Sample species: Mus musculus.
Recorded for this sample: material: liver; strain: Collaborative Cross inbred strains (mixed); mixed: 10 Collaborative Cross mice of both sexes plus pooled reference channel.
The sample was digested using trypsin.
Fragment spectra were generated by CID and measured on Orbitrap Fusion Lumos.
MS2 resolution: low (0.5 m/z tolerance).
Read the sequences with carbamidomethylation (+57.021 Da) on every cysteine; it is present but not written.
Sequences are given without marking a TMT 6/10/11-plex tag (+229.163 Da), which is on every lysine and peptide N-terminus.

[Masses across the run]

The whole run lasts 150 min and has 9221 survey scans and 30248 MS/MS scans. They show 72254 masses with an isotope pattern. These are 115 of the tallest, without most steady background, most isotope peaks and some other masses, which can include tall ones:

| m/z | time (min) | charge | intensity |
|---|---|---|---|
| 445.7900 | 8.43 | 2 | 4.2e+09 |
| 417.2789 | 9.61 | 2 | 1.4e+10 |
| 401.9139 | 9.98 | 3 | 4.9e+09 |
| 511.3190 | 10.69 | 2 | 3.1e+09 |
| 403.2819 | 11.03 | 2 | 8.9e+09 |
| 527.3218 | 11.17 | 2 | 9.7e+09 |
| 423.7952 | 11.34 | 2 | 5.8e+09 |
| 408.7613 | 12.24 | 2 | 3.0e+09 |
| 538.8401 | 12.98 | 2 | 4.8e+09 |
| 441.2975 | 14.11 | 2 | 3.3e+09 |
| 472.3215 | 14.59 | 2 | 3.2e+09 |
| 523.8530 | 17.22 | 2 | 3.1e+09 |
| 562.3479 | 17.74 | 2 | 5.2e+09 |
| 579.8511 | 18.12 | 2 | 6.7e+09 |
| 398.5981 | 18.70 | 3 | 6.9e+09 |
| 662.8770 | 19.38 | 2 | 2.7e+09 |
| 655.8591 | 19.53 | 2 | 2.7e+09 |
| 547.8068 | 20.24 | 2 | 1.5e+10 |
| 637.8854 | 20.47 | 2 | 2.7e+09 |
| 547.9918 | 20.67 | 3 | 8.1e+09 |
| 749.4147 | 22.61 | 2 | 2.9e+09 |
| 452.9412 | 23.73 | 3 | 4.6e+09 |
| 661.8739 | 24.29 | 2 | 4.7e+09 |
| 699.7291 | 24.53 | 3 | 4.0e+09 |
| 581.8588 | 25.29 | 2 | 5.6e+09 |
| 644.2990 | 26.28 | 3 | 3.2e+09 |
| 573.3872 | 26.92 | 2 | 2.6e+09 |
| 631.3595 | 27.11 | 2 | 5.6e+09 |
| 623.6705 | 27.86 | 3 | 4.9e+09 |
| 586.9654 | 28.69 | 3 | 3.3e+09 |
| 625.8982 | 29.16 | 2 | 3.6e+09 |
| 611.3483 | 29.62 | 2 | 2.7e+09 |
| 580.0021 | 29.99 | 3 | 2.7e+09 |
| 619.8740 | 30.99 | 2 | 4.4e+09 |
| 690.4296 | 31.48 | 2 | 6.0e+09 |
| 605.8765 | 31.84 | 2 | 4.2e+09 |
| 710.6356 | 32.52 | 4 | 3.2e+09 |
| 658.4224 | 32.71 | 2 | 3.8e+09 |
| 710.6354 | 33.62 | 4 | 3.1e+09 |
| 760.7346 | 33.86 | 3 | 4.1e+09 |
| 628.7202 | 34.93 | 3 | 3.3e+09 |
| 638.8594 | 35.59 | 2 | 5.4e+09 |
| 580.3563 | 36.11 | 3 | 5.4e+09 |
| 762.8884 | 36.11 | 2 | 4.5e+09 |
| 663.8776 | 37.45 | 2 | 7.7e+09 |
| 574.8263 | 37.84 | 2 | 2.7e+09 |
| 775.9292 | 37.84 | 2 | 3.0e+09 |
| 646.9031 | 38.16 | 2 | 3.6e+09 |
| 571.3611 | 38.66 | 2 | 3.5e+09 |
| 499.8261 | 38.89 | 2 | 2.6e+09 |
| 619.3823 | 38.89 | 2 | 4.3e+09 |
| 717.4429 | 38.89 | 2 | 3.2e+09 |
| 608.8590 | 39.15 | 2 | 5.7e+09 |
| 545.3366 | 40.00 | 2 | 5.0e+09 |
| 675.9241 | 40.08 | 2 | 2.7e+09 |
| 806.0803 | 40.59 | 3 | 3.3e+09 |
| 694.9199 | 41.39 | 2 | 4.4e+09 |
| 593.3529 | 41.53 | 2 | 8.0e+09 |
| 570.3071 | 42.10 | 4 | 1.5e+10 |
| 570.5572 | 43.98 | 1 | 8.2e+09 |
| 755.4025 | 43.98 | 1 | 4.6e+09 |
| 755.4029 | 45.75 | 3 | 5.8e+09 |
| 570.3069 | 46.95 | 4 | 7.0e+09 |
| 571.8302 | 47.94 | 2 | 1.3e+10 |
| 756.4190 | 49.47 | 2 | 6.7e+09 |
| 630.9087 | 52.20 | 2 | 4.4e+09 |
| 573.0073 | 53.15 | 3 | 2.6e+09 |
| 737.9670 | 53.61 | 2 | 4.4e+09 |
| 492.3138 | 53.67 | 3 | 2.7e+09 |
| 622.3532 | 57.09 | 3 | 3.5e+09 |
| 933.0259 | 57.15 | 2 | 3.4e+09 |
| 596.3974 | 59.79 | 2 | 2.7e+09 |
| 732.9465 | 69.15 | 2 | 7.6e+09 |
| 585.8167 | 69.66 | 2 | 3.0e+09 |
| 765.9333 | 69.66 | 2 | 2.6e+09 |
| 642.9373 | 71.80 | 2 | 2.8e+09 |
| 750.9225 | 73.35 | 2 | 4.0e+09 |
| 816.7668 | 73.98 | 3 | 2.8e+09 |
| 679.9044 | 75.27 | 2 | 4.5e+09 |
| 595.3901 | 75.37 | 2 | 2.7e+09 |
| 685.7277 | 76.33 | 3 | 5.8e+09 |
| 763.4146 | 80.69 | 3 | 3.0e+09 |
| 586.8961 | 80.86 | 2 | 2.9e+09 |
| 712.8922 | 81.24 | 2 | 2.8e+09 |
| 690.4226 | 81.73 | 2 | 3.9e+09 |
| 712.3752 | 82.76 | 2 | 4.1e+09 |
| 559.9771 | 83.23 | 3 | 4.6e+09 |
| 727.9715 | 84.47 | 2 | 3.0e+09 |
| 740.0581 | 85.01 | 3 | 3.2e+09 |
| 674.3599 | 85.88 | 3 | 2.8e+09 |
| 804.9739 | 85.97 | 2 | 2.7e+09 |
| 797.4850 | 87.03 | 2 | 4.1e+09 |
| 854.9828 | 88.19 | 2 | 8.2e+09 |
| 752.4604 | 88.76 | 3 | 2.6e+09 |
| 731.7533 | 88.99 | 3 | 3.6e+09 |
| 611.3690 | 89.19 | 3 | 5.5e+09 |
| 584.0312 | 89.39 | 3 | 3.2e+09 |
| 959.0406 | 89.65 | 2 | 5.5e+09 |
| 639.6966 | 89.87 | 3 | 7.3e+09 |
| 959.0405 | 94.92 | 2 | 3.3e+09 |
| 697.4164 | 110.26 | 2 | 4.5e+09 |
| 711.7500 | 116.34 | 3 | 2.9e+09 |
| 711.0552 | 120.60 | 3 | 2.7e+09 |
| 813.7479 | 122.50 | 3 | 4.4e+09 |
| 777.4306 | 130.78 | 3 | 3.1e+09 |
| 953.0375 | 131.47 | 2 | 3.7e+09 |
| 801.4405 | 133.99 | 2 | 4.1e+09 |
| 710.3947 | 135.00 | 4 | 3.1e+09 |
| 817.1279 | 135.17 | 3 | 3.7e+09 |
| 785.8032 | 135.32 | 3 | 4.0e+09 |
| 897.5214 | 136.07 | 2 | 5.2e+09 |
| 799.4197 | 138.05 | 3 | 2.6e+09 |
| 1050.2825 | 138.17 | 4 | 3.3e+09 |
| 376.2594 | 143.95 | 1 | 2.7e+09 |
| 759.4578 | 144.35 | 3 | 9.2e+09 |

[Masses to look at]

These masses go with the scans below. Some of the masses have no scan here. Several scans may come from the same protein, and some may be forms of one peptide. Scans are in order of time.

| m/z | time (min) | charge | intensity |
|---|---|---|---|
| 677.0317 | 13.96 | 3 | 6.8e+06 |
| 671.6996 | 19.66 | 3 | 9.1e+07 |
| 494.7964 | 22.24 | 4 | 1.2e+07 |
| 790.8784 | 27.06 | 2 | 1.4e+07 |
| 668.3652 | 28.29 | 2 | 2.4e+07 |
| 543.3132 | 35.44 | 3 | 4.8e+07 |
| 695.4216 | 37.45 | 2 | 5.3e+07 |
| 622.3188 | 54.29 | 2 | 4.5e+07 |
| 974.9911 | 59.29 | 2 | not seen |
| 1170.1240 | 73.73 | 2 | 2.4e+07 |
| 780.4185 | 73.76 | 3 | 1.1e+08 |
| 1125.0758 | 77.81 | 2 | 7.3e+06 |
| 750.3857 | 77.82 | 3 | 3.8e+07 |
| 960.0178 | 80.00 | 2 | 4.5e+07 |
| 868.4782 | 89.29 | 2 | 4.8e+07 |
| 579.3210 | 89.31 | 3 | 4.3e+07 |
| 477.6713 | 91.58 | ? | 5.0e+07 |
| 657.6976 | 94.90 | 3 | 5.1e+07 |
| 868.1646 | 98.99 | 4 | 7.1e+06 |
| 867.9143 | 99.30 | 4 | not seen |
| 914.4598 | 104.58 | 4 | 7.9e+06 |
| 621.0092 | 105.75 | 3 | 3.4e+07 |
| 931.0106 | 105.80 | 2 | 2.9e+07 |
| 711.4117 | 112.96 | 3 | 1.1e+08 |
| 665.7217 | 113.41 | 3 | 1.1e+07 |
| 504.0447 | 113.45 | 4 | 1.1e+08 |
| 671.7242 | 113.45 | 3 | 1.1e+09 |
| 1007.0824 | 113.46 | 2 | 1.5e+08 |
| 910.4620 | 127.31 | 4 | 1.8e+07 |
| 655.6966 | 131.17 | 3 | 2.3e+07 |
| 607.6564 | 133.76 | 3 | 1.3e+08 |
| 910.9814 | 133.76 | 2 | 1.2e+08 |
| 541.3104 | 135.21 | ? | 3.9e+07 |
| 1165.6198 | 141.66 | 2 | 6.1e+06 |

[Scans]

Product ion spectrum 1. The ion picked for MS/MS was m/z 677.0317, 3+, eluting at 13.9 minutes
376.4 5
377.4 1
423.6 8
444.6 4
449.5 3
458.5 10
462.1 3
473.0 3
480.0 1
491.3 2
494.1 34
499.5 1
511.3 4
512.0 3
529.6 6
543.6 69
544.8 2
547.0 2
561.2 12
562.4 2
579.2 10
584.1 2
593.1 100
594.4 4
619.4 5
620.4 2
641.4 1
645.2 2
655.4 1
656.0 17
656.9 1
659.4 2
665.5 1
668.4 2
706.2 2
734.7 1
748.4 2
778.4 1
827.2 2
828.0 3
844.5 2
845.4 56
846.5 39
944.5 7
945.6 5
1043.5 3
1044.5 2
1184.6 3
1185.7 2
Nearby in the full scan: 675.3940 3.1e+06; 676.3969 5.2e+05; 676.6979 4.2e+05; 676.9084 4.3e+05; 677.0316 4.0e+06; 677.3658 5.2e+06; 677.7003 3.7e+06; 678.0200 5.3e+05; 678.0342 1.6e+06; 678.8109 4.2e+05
Sequences that fit:
  M(+15.99)VSQSHAVVPEGADK: secure, 99%
Source protein: Macrophage mannose receptor 1 (Mrc1, Q61830)
Fragment annotation: 593.1 [b(9)^2+], 543.6 [b(8)^2+], 845.4 [y(6)], 846.5 [y(6) isotope], 494.1 [b(7)^2+], 458.5 [b(6)^2+], 423.6 [y(6)^2+], 944.5 [y(7)], 619.4 [y(4)], 945.6 [y(7) isotope], 376.4 [y(1)], 473.0 [y(7)^2+], 1043.5 [y(8)], 1184.6 [b(9)], 1044.5 [y(8) isotope], 620.4 [y(4) isotope], 778.4 [b(5)], 377.4 [y(1) isotope]

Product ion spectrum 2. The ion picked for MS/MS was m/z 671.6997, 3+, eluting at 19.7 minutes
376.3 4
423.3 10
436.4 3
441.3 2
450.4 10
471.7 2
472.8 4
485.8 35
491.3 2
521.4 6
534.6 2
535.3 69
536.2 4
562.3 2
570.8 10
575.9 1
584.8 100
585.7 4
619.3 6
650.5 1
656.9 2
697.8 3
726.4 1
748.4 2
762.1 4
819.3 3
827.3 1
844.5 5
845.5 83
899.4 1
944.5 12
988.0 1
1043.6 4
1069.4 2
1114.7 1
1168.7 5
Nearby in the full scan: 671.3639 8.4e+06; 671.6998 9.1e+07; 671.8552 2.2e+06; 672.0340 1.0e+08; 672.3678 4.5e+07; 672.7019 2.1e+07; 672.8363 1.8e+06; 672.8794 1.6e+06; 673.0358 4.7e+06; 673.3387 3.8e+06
Against scan 1, the neutral mass is about 16.00 Da lighter. Shared peaks include scan 1's y(1), y(4), y(6), y(6)^2+, y(7), y(7)^2+ and y(8). Shifted by that mass, divided by the ion's charge: that scan's b(6)^2+ to 450.4, b(7)^2+ to 485.8, b(8)^2+ to 535.3, b(9) to 1168.7, b(9)^2+ to 584.8.
Sequences that fit:
  MVSQSHAVVPEGADK: secure, 99%
Source protein: Macrophage mannose receptor 1 (Mrc1, Q61830)
Fragment annotation: 584.8 [b(9)^2+], 845.5 [y(6)], 535.3 [b(8)^2+], 485.8 [b(7)^2+], 944.5 [y(7)], 423.3 [y(6)^2+], 450.4 [b(6)^2+], 619.3 [y(4)], 1168.7 [b(9)], 762.1 [b(13)^2+], 376.3 [y(1)], 1043.6 [y(8)], 472.8 [y(7)^2+], 819.3 [b(14)^2+], 697.8 [b(11)^2+], 748.4 [y(5)], 562.3 [y(3)], 491.3 [y(2)], 1114.7 [y(9)]

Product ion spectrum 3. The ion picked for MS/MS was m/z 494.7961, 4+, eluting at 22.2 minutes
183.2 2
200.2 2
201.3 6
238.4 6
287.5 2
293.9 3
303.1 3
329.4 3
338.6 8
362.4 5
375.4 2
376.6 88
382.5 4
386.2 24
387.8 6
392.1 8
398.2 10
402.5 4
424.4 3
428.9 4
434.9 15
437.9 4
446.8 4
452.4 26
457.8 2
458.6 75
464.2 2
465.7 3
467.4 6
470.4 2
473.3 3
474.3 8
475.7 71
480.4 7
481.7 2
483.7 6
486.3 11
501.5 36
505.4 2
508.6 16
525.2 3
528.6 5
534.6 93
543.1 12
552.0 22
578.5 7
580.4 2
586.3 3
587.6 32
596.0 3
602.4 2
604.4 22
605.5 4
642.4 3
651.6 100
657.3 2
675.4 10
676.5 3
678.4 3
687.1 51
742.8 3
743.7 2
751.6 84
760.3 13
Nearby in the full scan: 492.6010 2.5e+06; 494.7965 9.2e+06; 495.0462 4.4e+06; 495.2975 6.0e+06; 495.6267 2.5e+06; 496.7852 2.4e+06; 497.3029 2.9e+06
Sequences that fit:
  AKDELSAQAEVK: secure, 99%
Source protein: Spectrin beta chain (Sptbn2, Q68FG2)
Fragment annotation: 651.6 [b(8)^2+], 376.6 [y(1)], 751.6 [b(10)^2+], 475.7 [y(2)], 687.1 [b(9)^2+], 587.6 [b(7)^2+], 604.4 [y(3)], 552.0 [b(6)^2+], 508.6 [b(5)^2+], 543.1 [b(6)-H2O^2+], 675.4 [y(4)], 338.6 [y(4)^2+], 605.5 [y(3) isotope], 437.9 [y(6)^2+], 676.5 [y(4) isotope]

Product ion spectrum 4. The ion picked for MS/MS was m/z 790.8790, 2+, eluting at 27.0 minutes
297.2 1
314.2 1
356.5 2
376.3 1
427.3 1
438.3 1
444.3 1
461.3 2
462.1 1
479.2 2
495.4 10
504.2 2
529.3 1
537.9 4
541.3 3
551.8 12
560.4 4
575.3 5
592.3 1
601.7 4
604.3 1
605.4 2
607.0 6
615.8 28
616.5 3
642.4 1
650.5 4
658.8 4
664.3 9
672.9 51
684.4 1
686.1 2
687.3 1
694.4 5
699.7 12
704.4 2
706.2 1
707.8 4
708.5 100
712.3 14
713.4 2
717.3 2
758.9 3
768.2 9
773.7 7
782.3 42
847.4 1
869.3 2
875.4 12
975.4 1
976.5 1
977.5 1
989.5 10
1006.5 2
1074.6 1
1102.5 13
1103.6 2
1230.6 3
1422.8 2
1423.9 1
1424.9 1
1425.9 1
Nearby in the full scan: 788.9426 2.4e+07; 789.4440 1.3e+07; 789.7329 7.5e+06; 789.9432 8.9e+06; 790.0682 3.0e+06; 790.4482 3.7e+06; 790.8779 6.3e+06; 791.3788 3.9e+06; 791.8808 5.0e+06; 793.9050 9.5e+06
Sequences that fit:
  CNAHYNLQNAF: secure, 99%
Source protein: Spectrin beta chain (Sptbn2, Q68FG2)
Fragment annotation: 708.5 [b(10)^2+], 672.9 [b(9)^2+], 782.3 [prec-H2O^2+], 615.8 [b(8)^2+], 712.3 [b(4)], 1102.5 [b(7)], 551.8 [b(7)^2+], 875.4 [b(5)], 495.4 [b(6)^2+], 989.5 [b(6)], 664.3 [b(9)-NH3^2+ or b(9)-H2O^2+], 694.4 [b(4)-H2O], 1230.6 [b(8)], 713.4 [b(4) isotope], 1103.6 [b(7) isotope]

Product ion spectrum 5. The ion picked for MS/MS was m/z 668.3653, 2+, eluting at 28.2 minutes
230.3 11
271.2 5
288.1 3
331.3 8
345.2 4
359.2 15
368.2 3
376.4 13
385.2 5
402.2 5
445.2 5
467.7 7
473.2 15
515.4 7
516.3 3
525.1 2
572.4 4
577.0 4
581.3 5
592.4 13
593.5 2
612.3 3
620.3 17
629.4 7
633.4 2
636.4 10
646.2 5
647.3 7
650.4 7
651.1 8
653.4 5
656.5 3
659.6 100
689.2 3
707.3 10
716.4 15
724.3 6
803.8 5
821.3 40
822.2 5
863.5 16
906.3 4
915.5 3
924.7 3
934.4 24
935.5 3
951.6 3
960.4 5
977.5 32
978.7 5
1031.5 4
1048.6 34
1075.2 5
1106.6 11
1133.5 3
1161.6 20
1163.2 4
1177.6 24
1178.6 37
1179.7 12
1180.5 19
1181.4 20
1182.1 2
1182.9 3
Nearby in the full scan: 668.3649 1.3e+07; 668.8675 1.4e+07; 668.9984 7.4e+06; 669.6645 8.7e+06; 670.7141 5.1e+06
Sequences that fit:
  ENFSNINLR: secure, 99%
Source protein: Supervillin (Svil, Q8K4L3)
Fragment annotation: 659.6 [prec-H2O^2+], 821.3 [b(5)], 1048.6 [b(7)], 977.5 [y(8)], 934.4 [b(6)], 1161.6 [b(8)], 620.3 [b(3)], 863.5 [y(7)], 716.4 [y(6)], 359.2 [b(1)], 473.2 [b(2)], 592.4 [a(3)], 707.3 [b(4)], 331.3 [a(1)], 629.4 [y(5)], 515.4 [y(4)], 978.7 [y(8) isotope], 385.2 [y(3)-NH3], 822.2 [b(5) isotope], 402.2 [y(3)], 445.2 [a(2)], 271.2 [y(2)-NH3], 1031.5 [b(7)-NH3], 689.2 [b(4)-H2O], 612.3 [y(5)-NH3], 516.3 [y(4) isotope], 935.5 [b(6) isotope], 288.1 [y(2)]

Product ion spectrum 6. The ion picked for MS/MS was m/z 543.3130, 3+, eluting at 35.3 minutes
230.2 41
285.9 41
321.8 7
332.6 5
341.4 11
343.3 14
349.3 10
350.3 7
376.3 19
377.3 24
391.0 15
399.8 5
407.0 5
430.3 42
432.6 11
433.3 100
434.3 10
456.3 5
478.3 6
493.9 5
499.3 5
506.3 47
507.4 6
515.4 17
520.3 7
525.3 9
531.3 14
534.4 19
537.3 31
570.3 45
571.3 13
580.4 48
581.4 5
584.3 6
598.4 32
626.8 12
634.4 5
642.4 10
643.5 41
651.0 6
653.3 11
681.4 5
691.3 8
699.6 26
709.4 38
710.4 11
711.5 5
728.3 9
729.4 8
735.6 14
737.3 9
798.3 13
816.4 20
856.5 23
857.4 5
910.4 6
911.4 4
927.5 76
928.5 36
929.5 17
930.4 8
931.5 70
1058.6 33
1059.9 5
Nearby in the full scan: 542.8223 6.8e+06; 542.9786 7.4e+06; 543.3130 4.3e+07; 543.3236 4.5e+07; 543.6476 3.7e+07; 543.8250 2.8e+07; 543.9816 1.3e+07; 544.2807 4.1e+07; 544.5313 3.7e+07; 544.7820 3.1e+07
Sequences that fit:
  LPMASSLEHGK: secure, 99%
Source protein: Spectrin beta chain (Sptbn2, Q68FG2)
Fragment annotation: 433.3 [y(2)], 570.3 [y(3)], 643.5 [y(10)^2+], 285.9 [y(3)^2+], 1058.6 [b(8)], 598.4 [b(9)^2+], 537.3 [prec-H2O^3+], 816.4 [b(6)], 376.3 [y(1)], 343.3 [b(1)], 626.8 [b(10)^2+], 434.3 [y(2) isotope], 642.4 [b(4)], 520.3 [y(8)-H2O^2+], 399.8 [b(6)-H2O^2+], 456.3 [b(7)-H2O^2+], 634.4 [y(10)-H2O^2+], 407.0 [y(5)^2+], 493.9 [y(7)^2+], 681.4 [y(4)-H2O]

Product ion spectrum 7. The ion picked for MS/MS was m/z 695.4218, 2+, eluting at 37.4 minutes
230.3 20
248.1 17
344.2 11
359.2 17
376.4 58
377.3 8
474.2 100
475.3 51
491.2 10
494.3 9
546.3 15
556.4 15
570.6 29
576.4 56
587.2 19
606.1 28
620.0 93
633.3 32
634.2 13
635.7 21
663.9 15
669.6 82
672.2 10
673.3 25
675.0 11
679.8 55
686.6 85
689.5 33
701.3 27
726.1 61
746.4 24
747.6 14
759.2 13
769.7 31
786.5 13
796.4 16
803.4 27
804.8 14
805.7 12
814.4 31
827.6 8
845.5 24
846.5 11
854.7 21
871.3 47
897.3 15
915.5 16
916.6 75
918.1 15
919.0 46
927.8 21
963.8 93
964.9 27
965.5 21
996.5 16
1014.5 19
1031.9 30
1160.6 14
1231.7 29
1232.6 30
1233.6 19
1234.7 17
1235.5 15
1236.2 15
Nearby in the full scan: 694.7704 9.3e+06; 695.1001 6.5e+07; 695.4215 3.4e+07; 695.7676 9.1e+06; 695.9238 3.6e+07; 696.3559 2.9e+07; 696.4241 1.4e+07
Sequences that fit:
  EDLNITVK: secure, 99%
Source protein: Metalloendopeptidase OMA1, mitochondrial (Oma1, Q9D8H7)
Fragment annotation: 474.2 [b(2)], 686.6 [prec-H2O^2+], 916.6 [y(6)], 376.4 [y(1)], 576.4 [y(3)], 689.5 [y(4)], 814.4 [b(5)], 803.4 [y(5)], 701.3 [b(4)], 673.3 [a(4)], 1014.5 [b(7)], 587.2 [b(3)], 359.2 [b(1)], 796.4 [b(5)-H2O], 996.5 [b(7)-H2O], 915.5 [b(6)], 786.5 [y(5)-NH3], 377.3 [y(1) isotope]

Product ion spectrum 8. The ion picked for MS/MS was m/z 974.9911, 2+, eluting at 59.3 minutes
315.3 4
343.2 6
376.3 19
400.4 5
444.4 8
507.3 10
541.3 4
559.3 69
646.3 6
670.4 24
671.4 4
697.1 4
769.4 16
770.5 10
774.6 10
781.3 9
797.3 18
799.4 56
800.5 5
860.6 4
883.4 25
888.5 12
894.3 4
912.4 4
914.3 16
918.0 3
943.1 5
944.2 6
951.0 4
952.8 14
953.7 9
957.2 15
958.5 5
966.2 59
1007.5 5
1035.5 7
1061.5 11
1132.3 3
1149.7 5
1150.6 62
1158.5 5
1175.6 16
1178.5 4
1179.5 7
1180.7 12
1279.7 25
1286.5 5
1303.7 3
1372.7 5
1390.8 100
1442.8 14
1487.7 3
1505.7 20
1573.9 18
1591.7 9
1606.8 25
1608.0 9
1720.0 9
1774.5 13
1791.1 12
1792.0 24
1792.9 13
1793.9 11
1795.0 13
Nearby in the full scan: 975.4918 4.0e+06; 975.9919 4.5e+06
Sequences that fit:
  LTDSQNFDEYMK: secure, 99%
Source protein: Fatty acid-binding protein, brain (Fabp7, P51880)
Fragment annotation: 1390.8 [y(9)], 559.3 [b(3)], 1150.6 [b(8)], 966.2 [prec-H2O^2+], 799.4 [y(4)], 1279.7 [b(9)], 1606.8 [y(11)], 670.4 [y(3)], 1505.7 [y(10)], 376.3 [y(1)], 1175.6 [y(7)], 914.3 [y(5)], 1442.8 [b(10)], 888.5 [b(6)], 1061.5 [y(6)], 507.3 [y(2)], 774.6 [b(5)], 781.3 [y(4)-H2O], 1608.0 [y(11) isotope], 444.4 [b(2)], 1035.5 [b(7)], 343.2 [b(1)], 646.3 [b(4)], 1286.5 [y(8)-NH3], 1158.5 [y(7)-NH3], 800.5 [y(4) isotope], 1007.5 [a(7)], 1372.7 [y(9)-H2O], 671.4 [y(3) isotope], 860.6 [a(6)], 315.3 [a(1)], 541.3 [b(3)-H2O], 1303.7 [y(8)], 1487.7 [y(10)-H2O]

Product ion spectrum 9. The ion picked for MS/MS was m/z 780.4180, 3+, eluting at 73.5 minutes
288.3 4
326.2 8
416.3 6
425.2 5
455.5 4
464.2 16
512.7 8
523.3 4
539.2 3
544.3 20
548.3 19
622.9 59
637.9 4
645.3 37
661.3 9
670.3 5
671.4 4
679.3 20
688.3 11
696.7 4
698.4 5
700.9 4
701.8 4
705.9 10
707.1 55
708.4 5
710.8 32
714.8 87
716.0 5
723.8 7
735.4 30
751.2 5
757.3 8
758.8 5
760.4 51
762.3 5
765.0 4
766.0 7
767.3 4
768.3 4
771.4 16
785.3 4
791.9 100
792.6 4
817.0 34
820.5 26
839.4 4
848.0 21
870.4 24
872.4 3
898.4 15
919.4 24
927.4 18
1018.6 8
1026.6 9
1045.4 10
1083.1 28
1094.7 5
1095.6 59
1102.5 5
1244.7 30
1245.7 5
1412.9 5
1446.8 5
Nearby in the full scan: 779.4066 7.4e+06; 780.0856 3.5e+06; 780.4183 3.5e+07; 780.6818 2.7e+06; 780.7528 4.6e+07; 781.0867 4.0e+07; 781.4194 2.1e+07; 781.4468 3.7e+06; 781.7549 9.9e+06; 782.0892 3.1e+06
Sequences that fit:
  TGPCPQGPAPEVVIYQQLR: secure, 99%
Source protein: Prostaglandin reductase 1 (Ptgr1, Q91YR9)
Fragment annotation: 1095.6 [b(9)], 622.9 [y(10)^2+], 707.1 [y(12)^2+], 760.4 [b(13)^2+], 645.3 [b(4)], 817.0 [b(14)^2+], 710.8 [b(12)^2+], 735.4 [y(13)^2+], 1244.7 [y(10)], 1083.1 [b(18)^2+], 820.5 [y(6)], 870.4 [b(6)], 919.4 [y(7)], 848.0 [y(15)^2+], 544.3 [y(4)], 548.3 [b(9)^2+], 927.4 [b(7)], 464.2 [b(7)^2+], 898.4 [b(15)^2+], 661.3 [b(11)^2+], 1026.6 [b(17)^2+], 512.7 [b(8)^2+], 1018.6 [y(8)], 416.3 [y(3)], 1245.7 [y(10) isotope], 1412.9 [y(12)], 288.3 [y(2)], 539.2 [b(9)-H2O^2+]

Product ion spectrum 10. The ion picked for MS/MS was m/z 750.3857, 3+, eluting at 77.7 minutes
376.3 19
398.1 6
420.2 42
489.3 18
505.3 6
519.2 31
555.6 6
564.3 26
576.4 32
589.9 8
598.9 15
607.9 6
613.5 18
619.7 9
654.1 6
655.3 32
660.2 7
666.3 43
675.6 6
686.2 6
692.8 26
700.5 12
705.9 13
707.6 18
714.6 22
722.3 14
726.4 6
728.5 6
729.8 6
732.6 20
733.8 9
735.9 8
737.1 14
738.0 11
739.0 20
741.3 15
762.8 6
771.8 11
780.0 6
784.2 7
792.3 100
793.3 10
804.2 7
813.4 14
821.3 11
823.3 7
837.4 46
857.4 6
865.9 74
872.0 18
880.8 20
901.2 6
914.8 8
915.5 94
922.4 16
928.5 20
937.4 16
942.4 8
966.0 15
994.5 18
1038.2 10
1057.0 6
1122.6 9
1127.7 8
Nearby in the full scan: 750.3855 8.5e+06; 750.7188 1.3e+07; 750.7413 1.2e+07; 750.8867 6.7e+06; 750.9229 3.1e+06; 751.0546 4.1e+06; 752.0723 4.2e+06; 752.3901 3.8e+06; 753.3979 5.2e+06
Sequences that fit:
  GNLVSIENAQEQAFVTYH: secure, 99%
Source protein: Macrophage mannose receptor 1 (Mrc1, Q61830)
Fragment annotation: 792.3 [b(13)^2+], 915.5 [b(15)^2+], 865.9 [b(14)^2+], 666.3 [y(5)], 420.2 [y(3)], 519.2 [y(4)], 564.3 [b(9)^2+], 692.8 [b(11)^2+], 994.5 [y(8)], 613.5 [b(4)], 966.0 [b(16)^2+], 813.4 [b(6)], 700.5 [b(5)], 1122.6 [y(9)], 942.4 [b(7)], 1127.7 [b(9)]

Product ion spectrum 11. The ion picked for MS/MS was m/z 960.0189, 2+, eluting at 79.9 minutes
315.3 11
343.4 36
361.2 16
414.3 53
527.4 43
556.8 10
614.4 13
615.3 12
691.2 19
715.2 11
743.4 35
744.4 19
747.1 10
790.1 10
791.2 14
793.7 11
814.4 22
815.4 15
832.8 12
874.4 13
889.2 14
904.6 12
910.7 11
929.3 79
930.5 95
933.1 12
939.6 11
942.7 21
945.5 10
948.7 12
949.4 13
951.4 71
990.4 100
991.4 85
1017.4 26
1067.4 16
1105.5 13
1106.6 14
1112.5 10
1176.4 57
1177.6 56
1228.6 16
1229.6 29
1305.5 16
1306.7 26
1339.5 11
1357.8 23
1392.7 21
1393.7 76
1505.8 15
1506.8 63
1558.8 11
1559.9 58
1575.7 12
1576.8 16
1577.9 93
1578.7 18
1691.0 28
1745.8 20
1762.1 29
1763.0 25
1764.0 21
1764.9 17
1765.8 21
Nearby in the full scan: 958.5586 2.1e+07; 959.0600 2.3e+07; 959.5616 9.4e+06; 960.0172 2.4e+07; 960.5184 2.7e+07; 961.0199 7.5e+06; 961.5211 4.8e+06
Sequences that fit:
  LALSEADSLVQSDVSR: secure, 99%
Source protein: Mitochondrial import inner membrane translocase subunit Tim29 (Timm29, Q8BGX2)
Fragment annotation: 990.4 [y(9)], 929.3 [b(7)], 951.4 [prec-H2O^2+], 1176.4 [y(11)], 414.3 [b(2)], 527.4 [b(3)], 343.4 [b(1)], 743.4 [b(5)], 814.4 [b(6)], 1392.7 [y(13)], 744.4 [b(5) isotope], 691.2 [y(6)], 1305.5 [y(12)], 1228.6 [b(10)], 1576.8 [y(15)], 361.2 [y(3)], 1505.8 [y(14)], 614.4 [b(4)], 1105.5 [y(10)], 315.3 [a(1)], 1558.8 [b(13)], 790.1 [y(7)]

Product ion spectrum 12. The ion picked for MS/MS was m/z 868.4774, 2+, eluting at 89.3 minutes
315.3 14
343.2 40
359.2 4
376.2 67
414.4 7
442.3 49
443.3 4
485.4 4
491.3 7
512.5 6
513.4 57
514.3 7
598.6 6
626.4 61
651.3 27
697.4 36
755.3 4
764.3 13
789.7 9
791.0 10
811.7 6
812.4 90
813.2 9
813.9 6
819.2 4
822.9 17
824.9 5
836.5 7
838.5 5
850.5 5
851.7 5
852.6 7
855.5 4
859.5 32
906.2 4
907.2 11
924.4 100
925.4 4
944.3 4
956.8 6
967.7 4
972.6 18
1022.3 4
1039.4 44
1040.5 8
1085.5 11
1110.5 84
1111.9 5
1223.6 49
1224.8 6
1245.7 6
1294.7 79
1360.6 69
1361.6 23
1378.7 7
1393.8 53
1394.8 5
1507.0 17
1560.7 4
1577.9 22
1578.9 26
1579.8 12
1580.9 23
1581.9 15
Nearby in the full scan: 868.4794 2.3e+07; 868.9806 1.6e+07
Sequences that fit:
  LVALADCLCDK: secure, 99%
Source protein: E3 ubiquitin-protein ligase listerin (Ltn1, Q6A009)
Fragment annotation: 924.4 [y(5)], 812.4 [b(6)], 1110.5 [y(7)], 1294.7 [y(9)], 1360.6 [b(10)], 376.2 [y(1)], 626.4 [b(4)], 513.4 [b(3)], 1393.8 [y(10)], 442.3 [b(2)], 1223.6 [y(8)], 1039.4 [y(6)], 343.2 [b(1)], 697.4 [b(5)], 859.5 [prec-H2O^2+], 651.3 [y(3)], 1361.6 [b(10) isotope], 972.6 [b(7)], 315.3 [a(1)], 764.3 [y(4)], 1085.5 [b(8)], 813.2 [b(6) isotope], 1040.5 [y(6) isotope], 514.3 [b(3) isotope], 414.4 [a(2)], 491.3 [y(2)], 1245.7 [b(9)], 1394.8 [y(10) isotope], 925.4 [y(5) isotope], 485.4 [a(3)], 443.3 [b(2) isotope], 359.2 [y(1)-NH3], 1022.3 [y(6)-NH3]

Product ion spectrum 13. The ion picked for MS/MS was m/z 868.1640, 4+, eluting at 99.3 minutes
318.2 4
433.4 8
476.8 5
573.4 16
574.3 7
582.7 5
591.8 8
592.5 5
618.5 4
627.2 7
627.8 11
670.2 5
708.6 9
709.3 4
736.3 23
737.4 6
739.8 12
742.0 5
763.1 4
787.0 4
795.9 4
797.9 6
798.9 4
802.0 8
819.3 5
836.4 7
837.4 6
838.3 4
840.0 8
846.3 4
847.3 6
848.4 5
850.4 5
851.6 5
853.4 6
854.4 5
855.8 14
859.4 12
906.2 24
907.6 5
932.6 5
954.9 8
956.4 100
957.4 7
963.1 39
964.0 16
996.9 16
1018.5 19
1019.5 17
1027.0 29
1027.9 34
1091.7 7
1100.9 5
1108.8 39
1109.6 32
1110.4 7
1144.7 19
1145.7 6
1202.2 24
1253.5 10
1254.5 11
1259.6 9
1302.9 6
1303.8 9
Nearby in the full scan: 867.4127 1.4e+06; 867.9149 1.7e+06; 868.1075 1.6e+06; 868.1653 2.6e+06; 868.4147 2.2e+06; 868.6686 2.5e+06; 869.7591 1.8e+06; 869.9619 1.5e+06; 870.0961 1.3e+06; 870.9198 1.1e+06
Sequences that fit:
  ATGGGYESDDAYQNSELSFLDIHNIHVMR with an M+1 precursor: favoured, 80%
  ATGGGYESDDAYQN(+0.98)SELSFLDIHNIHVMR: outside chance, 5%
Source protein: Myotubularin (Mtm1, Q9Z2C5)
Fragment annotation, assuming the first: 963.1 [y(16)^2+], 1108.8 [y(18)^2+], 1027.0 [y(17)^2+], 736.3 [b(6)], 1019.5 [y(8)], 573.4 [b(5)], 1253.5 [b(11)], 591.8 [b(10)^2+], 574.3 [b(5) isotope], 737.4 [b(6) isotope], 797.9 [y(13)^2+]

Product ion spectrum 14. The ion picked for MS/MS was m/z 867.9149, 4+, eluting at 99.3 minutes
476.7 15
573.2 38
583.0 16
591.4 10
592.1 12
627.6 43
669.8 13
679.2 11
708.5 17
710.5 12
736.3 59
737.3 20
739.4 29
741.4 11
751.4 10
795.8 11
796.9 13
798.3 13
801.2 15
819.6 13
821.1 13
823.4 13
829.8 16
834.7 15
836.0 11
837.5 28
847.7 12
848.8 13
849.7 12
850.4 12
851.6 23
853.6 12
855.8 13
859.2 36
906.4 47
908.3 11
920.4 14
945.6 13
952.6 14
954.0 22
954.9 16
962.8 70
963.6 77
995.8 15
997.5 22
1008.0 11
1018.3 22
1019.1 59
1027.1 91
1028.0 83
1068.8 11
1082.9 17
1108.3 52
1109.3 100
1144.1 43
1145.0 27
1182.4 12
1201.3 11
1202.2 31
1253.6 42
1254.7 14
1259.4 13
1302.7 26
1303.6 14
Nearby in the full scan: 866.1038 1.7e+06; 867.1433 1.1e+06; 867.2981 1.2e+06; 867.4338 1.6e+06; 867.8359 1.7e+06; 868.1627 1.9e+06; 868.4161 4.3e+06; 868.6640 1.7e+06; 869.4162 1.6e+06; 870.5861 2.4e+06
Sequences that fit:
  ATGGGYESDDAYQNSELSFLDIHNIHVMR: probable, 90%
Source protein: Myotubularin (Mtm1, Q9Z2C5)
Fragment annotation: 1027.1 [y(17)^2+], 962.8 [y(16)^2+], 736.3 [b(6)], 1108.3 [y(18)^2+], 906.4 [y(7)], 1144.1 [y(19)^2+], 1253.6 [b(11)], 573.2 [b(5)], 1302.7 [y(22)^2+], 737.3 [b(6) isotope], 829.8 [b(14)^2+], 1254.7 [b(11) isotope], 952.6 [b(8)], 1259.4 [y(21)^2+], 1182.4 [b(10)], 751.4 [y(6)-H2O]

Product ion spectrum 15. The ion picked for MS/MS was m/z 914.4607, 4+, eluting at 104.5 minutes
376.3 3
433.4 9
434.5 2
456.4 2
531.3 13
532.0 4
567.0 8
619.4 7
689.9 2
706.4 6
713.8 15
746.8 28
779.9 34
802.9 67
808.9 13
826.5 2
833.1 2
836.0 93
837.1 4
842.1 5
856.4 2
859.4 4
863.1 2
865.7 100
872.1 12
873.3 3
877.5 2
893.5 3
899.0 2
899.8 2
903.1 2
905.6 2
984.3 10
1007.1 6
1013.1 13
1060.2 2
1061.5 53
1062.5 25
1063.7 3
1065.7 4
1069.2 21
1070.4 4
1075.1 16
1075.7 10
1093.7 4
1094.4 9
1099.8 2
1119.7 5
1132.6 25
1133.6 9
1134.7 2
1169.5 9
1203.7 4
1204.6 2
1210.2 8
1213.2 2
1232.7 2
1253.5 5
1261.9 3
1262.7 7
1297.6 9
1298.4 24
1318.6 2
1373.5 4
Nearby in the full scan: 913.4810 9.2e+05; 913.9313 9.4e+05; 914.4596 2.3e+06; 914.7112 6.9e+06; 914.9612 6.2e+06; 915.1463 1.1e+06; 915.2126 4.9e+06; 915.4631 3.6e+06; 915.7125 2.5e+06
Sequences that fit:
  ENEEHHYINM(+15.99)SLPIDAVVSVAPEESWGK: secure, 99%
Source protein: Ufm1-specific protease 2 (Ufsp2, Q99K23)
Fragment annotation: 865.7 [b(21)^3+], 802.9 [b(19)-H2O^3+], 1061.5 [y(7)], 779.9 [b(18)^3+], 746.8 [b(17)^3+], 1132.6 [y(8)], 1062.5 [y(7) isotope], 1075.1 [b(26)^3+], 713.8 [b(16)^3+], 531.3 [y(7)^2+], 808.9 [b(19)^3+], 872.1 [b(12)^2+], 984.3 [b(24)^3+], 1133.6 [y(8) isotope], 1169.5 [b(18)^2+], 1297.6 [b(21)^2+], 433.4 [y(2)], 567.0 [y(8)^2+], 619.4 [y(3)], 706.4 [y(4)], 1119.7 [b(17)^2+], 1203.7 [b(19)-H2O^2+], 376.3 [y(1)], 434.5 [y(2) isotope]

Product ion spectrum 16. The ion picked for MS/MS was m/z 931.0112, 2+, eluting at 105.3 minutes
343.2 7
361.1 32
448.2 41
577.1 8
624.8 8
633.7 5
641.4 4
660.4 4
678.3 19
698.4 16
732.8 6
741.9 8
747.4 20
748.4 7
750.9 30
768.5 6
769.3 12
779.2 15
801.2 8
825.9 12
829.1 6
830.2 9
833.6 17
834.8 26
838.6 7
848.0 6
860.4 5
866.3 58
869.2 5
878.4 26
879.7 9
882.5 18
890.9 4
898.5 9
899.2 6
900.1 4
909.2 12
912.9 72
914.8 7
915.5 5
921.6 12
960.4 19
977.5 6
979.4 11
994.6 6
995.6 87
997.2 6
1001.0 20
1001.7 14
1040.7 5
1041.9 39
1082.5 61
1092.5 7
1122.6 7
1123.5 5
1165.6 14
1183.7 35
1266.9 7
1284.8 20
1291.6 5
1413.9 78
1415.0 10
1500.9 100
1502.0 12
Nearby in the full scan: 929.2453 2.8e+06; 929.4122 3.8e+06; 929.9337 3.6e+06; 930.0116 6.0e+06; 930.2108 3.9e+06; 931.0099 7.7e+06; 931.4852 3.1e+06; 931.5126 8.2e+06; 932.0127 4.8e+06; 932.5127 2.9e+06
Sequences that fit:
  IQVAQLLSTTESPASS: secure, 99%
Source protein: Acetyl-CoA carboxylase 2 (Acacb, E9Q4Z2)
Fragment annotation: 1500.9 [b(12)], 995.6 [b(7)], 1413.9 [b(11)], 1082.5 [b(8)], 866.3 [y(9)], 448.2 [y(5)], 1183.7 [b(9)], 361.1 [y(4)], 1284.8 [b(10)], 678.3 [y(7)], 882.5 [b(6)], 779.2 [y(8)], 1165.6 [b(9)-H2O], 1502.0 [b(12) isotope], 769.3 [b(5)], 979.4 [y(10)], 1415.0 [b(11) isotope], 577.1 [y(6)], 1092.5 [y(11)], 1266.9 [b(10)-H2O], 977.5 [b(7)-H2O], 1291.6 [y(13)], 660.4 [y(7)-H2O], 641.4 [b(4)]

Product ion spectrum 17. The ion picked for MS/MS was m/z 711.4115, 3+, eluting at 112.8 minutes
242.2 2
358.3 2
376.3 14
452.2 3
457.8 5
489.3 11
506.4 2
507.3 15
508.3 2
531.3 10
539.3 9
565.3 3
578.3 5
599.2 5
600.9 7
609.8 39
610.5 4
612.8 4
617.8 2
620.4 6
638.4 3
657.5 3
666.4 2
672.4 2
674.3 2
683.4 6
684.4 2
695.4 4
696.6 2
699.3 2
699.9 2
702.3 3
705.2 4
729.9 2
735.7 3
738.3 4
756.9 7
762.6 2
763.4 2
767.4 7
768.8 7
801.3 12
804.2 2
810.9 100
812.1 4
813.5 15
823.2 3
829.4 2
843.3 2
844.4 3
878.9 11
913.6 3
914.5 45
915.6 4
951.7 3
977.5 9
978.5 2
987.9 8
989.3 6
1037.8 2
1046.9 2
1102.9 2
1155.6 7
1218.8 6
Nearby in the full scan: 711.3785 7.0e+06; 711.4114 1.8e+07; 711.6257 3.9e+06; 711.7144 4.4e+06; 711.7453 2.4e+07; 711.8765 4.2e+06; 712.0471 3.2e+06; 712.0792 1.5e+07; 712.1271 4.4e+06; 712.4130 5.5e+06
Sequences that fit:
  QVQSEIPGSPIFLMK: secure, 99%
Source protein: Acetyl-CoA carboxylase 2 (Acacb, E9Q4Z2)
Fragment annotation: 914.5 [b(6)], 609.8 [y(9)^2+], 813.5 [b(13)^2+], 507.3 [y(2)], 376.3 [y(1)], 801.3 [b(5)], 878.9 [b(14)^2+ or y(14)-H2O^2+], 489.3 [y(2)-H2O or y(6)^2+], 977.5 [y(6)], 1155.6 [b(9)], 767.4 [y(4)], 756.9 [b(12)^2+], 620.4 [y(3)], 1218.8 [y(9)], 683.4 [b(11)^2+], 578.3 [b(9)^2+], 915.6 [b(6) isotope], 506.4 [b(7)^2+], 672.4 [b(4)], 508.3 [y(2) isotope], 978.5 [y(6) isotope]

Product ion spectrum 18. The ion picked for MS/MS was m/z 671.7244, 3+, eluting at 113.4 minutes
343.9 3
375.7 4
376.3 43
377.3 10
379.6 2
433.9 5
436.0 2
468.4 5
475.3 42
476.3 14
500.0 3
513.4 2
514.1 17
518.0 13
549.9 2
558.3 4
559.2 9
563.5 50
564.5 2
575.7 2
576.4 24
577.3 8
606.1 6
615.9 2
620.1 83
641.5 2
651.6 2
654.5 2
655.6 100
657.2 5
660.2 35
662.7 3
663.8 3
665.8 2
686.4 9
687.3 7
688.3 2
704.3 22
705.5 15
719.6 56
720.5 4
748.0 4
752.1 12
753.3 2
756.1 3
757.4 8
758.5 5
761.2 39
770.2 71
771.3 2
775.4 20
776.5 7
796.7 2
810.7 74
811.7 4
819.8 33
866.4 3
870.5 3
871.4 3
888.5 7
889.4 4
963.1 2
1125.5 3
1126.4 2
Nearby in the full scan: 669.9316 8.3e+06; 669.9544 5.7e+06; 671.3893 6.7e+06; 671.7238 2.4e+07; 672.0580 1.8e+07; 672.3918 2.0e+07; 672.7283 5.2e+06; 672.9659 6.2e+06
Sequences that fit:
  SLHDALCVLAQTVK: secure, 99%
Source protein: T-complex protein 1 subunit beta (Cct2, P80314)
Fragment annotation: 655.6 [b(10)^2+], 620.1 [b(9)^2+], 770.2 [b(12)^2+], 719.6 [b(11)^2+], 563.5 [b(8)^2+], 376.3 [y(1)], 475.3 [y(2)], 819.8 [b(13)^2+], 576.4 [y(3)], 704.3 [y(4)], 775.4 [y(5)], 514.1 [b(7)^2+], 476.3 [y(2) isotope], 559.2 [y(3)-NH3], 686.4 [y(4)-H2O], 757.4 [y(5)-H2O], 577.3 [y(3) isotope], 776.5 [y(5) isotope], 888.5 [y(6)], 889.4 [y(6) isotope], 558.3 [y(3)-H2O], 866.4 [b(6)], 870.5 [y(6)-H2O], 1125.5 [b(8)], 1126.4 [b(8) isotope]

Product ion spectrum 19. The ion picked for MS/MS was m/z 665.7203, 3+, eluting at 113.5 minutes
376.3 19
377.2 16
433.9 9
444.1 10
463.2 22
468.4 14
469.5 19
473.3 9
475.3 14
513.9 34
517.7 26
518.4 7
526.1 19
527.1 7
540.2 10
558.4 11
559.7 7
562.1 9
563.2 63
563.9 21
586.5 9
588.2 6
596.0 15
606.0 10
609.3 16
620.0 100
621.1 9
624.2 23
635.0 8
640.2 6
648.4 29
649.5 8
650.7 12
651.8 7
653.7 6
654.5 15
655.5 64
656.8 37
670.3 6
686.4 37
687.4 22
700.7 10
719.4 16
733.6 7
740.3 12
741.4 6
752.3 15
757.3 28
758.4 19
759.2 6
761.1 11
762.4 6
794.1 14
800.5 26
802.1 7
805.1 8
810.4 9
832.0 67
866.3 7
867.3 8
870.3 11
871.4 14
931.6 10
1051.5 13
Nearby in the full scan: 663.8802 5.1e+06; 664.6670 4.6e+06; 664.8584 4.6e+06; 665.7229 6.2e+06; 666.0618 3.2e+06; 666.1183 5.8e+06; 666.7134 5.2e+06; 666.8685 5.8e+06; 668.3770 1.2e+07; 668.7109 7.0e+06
Relative to scan 18, the neutral mass is about 18.01 Da lighter. Recurring here: that scan's b(6), b(7)^2+, b(8)^2+, b(9)^2+, b(10)^2+, b(11)^2+, y(1) and y(2). Moved by the same mass, divided by the ion's charge: that scan's b(12)^2+ to 761.1, b(13)^2+ to 810.4, y(3) to 558.4, y(4) to 686.4, y(5) to 757.3.
Sequences that fit:
  SLHDALCVLAQT(-18.01)VK: probable, 90%
Source protein: T-complex protein 1 subunit beta (Cct2, P80314)
Fragment annotation: 620.0 [b(9)^2+], 655.5 [b(10)^2+], 563.2 [b(8)^2+], 686.4 [y(4)], 513.9 [b(7)^2+], 757.3 [y(5)], 687.4 [y(4) isotope], 376.3 [y(1)], 719.4 [b(11)^2+], 475.3 [y(2)], 558.4 [y(3)], 870.3 [y(6)], 761.1 [b(12)^2+], 433.9 [b(6)^2+], 810.4 [b(13)^2+], 866.3 [b(6)]

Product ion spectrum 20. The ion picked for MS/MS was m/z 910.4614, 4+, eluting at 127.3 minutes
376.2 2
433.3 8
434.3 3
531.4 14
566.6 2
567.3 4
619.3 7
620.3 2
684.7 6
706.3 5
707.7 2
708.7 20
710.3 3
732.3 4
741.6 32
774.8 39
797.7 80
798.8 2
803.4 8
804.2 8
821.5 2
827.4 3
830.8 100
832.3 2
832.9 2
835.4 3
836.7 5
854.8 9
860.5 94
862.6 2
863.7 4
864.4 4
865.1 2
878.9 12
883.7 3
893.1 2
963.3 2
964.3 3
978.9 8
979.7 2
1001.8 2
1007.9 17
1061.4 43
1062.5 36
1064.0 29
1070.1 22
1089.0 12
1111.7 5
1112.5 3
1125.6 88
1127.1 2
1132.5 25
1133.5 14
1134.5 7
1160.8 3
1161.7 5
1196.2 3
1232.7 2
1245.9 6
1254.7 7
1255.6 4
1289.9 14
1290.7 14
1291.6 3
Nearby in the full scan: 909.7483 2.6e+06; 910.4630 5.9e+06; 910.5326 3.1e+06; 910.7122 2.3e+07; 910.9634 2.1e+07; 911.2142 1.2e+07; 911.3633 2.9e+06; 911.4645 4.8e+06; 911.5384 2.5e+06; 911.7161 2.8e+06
Against scan 15, this peptide measures about 16.00 Da lighter. Recurring here: that scan's y(1), y(2), y(3), y(4), y(7), y(7)^2+ and y(8). Moved by the same mass, divided by the ion's charge: that scan's b(16)^3+ to 708.7, b(17)^2+ to 1111.7, b(17)^3+ to 741.6, b(18)^3+ to 774.8, b(19)^3+ to 803.4.
Sequences that fit:
  ENEEHHYINMSLPIDAVVSVAPEESWGK: secure, 99%
Source protein: Ufm1-specific protease 2 (Ufsp2, Q99K23)
Fragment annotation: 860.5 [b(21)^3+], 1061.4 [y(7)], 774.8 [b(18)^3+], 1062.5 [y(7) isotope], 741.6 [b(17)^3+], 1132.5 [y(8)], 708.7 [b(16)^3+], 1289.9 [b(21)^2+], 1133.5 [y(8) isotope], 531.4 [y(7)^2+], 978.9 [b(24)^3+], 803.4 [b(19)^3+], 433.3 [y(2)], 619.3 [y(3)], 1111.7 [b(17)^2+], 706.3 [y(4)], 434.3 [y(2) isotope], 835.4 [y(5)], 620.3 [y(3) isotope], 376.2 [y(1)]

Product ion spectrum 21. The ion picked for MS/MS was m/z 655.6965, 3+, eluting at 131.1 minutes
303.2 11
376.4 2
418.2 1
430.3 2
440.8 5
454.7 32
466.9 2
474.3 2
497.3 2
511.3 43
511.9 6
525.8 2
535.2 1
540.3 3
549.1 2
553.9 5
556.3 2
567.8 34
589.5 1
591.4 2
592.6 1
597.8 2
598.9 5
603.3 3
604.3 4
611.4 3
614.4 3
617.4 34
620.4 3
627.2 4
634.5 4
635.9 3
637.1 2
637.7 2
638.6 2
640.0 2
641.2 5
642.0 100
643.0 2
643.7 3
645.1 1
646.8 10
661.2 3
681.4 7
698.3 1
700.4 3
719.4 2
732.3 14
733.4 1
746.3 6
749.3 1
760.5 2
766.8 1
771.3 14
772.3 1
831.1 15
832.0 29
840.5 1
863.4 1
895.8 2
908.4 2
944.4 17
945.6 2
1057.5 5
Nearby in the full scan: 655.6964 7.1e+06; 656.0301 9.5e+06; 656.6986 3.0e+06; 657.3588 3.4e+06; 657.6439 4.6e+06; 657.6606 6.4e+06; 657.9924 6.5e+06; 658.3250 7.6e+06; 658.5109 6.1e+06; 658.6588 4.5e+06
Sequences that fit:
  EDLLAHLIVAGWDQR: secure, 99%
Source protein: Proteasome subunit beta type-9 (Psmb9, P28076)
Fragment annotation: 511.3 [b(7)^2+], 617.4 [b(9)^2+], 567.8 [b(8)^2+], 454.7 [b(6)^2+], 832.0 [b(13)^2+], 944.4 [y(8)], 771.3 [b(5)], 732.3 [y(6)], 303.2 [y(2)], 746.3 [y(13)^2+], 1057.5 [y(9)], 604.3 [y(4)], 661.2 [y(5)], 700.4 [b(4)], 908.4 [b(6)], 474.3 [b(2)], 597.8 [y(10)^2+], 945.6 [y(8) isotope], 772.3 [b(5) isotope], 733.4 [y(6) isotope]

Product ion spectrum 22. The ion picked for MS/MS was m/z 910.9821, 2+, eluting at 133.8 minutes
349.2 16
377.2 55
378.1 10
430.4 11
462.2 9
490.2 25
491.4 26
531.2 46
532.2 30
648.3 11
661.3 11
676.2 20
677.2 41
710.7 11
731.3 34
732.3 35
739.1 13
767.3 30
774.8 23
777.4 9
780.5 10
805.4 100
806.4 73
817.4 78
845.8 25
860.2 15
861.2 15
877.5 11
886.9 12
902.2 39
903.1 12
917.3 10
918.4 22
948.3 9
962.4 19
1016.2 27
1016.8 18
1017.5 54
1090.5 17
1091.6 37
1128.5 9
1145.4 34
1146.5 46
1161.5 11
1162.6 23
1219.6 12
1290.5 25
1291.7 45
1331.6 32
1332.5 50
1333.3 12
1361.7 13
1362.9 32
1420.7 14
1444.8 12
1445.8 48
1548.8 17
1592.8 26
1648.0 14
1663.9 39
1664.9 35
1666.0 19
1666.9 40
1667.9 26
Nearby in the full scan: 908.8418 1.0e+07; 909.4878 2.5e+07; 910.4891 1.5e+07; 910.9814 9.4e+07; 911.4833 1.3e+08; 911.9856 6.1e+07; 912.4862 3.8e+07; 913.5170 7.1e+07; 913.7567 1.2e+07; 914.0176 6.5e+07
Sequences that fit:
  FLWEVGEAEAWVR: secure, 99%
Source protein: Spectrin beta chain (Sptbn2, Q68FG2)
Fragment annotation: 805.4 [b(4)], 377.2 [b(1)], 531.2 [y(4)], 902.2 [prec-H2O^2+], 731.3 [y(6)], 1145.4 [y(10)], 1331.6 [y(11)], 1016.2 [y(9)], 1290.5 [b(9)], 490.2 [b(2)], 676.2 [b(3)], 1090.5 [b(7)], 349.2 [a(1)], 860.2 [y(7)], 1361.7 [b(10)], 1444.8 [y(12)], 1161.5 [b(8)], 648.3 [a(3)], 917.3 [y(8)], 378.1 [b(1) isotope], 462.2 [a(2)], 1128.5 [y(10)-NH3], 777.4 [a(4)]

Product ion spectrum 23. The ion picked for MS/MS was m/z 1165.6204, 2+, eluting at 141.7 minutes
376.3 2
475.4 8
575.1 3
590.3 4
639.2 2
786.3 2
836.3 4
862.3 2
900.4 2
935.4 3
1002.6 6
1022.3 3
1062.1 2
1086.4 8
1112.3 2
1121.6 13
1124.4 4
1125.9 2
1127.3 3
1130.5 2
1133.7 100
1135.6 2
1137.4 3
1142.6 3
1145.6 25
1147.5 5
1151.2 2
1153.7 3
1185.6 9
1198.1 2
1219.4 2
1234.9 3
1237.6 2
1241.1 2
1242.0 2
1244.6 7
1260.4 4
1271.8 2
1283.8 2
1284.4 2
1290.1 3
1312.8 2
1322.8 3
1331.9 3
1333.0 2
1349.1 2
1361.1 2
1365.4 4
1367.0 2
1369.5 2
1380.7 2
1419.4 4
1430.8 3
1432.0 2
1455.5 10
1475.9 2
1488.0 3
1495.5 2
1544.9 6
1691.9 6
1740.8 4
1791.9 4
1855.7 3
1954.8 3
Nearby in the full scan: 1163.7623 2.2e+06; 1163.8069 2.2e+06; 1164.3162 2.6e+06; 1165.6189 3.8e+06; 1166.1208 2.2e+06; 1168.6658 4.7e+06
Sequences that fit:
  M(+15.99)YVFGGWVPLVMDDVK: secure, 99%
Source protein: Host cell factor 1 (Hcfc1, Q61191)
Fragment annotation: 1145.6 [y(8)], 1185.6 [b(8)], 475.4 [y(2)], 1086.4 [b(7)], 1244.6 [y(9)], 1691.9 [y(13)], 1544.9 [y(12)], 836.3 [y(5)], 1740.8 [b(13)], 590.3 [y(3)], 1855.7 [b(14)], 1430.8 [y(10)], 1954.8 [b(15)], 935.4 [y(6)], 639.2 [b(3)], 376.3 [y(1)], 786.3 [b(4)], 900.4 [b(6)]

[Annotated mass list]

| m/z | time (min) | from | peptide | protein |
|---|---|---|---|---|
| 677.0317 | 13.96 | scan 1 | M(+15.99)VSQSHAVVPEGADK | Mrc1 |
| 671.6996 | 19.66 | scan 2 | MVSQSHAVVPEGADK | Mrc1 |
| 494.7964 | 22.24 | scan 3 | AKDELSAQAEVK | Sptbn2 |
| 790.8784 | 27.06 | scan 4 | CNAHYNLQNAF | Sptbn2 |
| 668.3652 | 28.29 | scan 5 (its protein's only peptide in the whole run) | ENFSNINLR | Svil (rests on one peptide) |
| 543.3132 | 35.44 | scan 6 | LPMASSLEHGK | Sptbn2 |
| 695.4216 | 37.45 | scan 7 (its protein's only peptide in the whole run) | EDLNITVK | Oma1 (rests on one peptide) |
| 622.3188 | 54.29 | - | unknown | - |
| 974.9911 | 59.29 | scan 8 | LTDSQNFDEYMK | Fabp7 |
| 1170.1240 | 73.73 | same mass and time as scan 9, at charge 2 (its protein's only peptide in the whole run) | TGPCPQGPAPEVVIYQQLR | Ptgr1 (rests on one peptide) |
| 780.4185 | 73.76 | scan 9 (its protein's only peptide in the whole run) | TGPCPQGPAPEVVIYQQLR | Ptgr1 (rests on one peptide) |
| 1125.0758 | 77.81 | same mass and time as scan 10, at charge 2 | GNLVSIENAQEQAFVTYH | Mrc1 |
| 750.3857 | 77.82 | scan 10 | GNLVSIENAQEQAFVTYH | Mrc1 |
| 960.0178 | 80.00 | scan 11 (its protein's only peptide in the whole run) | LALSEADSLVQSDVSR | Timm29 (rests on one peptide) |
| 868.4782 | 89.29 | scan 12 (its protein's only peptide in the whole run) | LVALADCLCDK | Ltn1 (rests on one peptide) |
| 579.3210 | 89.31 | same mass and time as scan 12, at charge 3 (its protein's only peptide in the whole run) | LVALADCLCDK | Ltn1 (rests on one peptide) |
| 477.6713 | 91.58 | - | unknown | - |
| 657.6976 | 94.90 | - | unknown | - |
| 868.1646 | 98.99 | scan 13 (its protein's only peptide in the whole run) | ATGGGYESDDAYQNSELSFLDIHNIHVMR with an M+1 precursor (uncertain) | Mtm1 (rests on one peptide) |
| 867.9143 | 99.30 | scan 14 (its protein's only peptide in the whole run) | ATGGGYESDDAYQNSELSFLDIHNIHVMR | Mtm1 (rests on one peptide) |
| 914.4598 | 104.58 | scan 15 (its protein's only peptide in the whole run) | ENEEHHYINM(+15.99)SLPIDAVVSVAPEESWGK | Ufsp2 (rests on one peptide) |
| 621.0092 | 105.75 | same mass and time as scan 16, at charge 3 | IQVAQLLSTTESPASS | Acacb |
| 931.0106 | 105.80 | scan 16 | IQVAQLLSTTESPASS | Acacb |
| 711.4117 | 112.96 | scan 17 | QVQSEIPGSPIFLMK | Acacb |
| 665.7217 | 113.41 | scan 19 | SLHDALCVLAQT(-18.01)VK | Cct2 |
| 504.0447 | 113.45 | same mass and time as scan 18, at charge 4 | SLHDALCVLAQTVK | Cct2 |
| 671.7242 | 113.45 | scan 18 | SLHDALCVLAQTVK | Cct2 |
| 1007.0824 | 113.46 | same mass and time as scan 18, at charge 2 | SLHDALCVLAQTVK | Cct2 |
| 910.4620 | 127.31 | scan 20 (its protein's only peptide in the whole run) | ENEEHHYINMSLPIDAVVSVAPEESWGK | Ufsp2 (rests on one peptide) |
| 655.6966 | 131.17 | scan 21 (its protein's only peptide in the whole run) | EDLLAHLIVAGWDQR | Psmb9 (rests on one peptide) |
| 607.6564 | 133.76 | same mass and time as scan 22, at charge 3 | FLWEVGEAEAWVR | Sptbn2 |
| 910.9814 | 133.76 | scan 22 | FLWEVGEAEAWVR | Sptbn2 |
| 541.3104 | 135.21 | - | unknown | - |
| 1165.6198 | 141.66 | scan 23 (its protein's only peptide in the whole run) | M(+15.99)YVFGGWVPLVMDDVK | Hcfc1 (rests on one peptide) |

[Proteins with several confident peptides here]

- Scans 1, 2 and 10: 2 peptides of Macrophage mannose receptor 1 (Mrc1, Q61830). These scans cover residues 488-502 and 981-998 of its 1456 residues.
- Scans 3, 4, 6 and 22: 4 peptides of Spectrin beta chain (Sptbn2, Q68FG2). These scans cover residues 231-241, 646-658, 1508-1518 and 1617-1628 of its 2388 residues.
- Scans 16 and 17: 2 peptides of Acetyl-CoA carboxylase 2 (Acacb, E9Q4Z2). These scans cover residues 469-483 and 2433-2448 of its 2448 residues.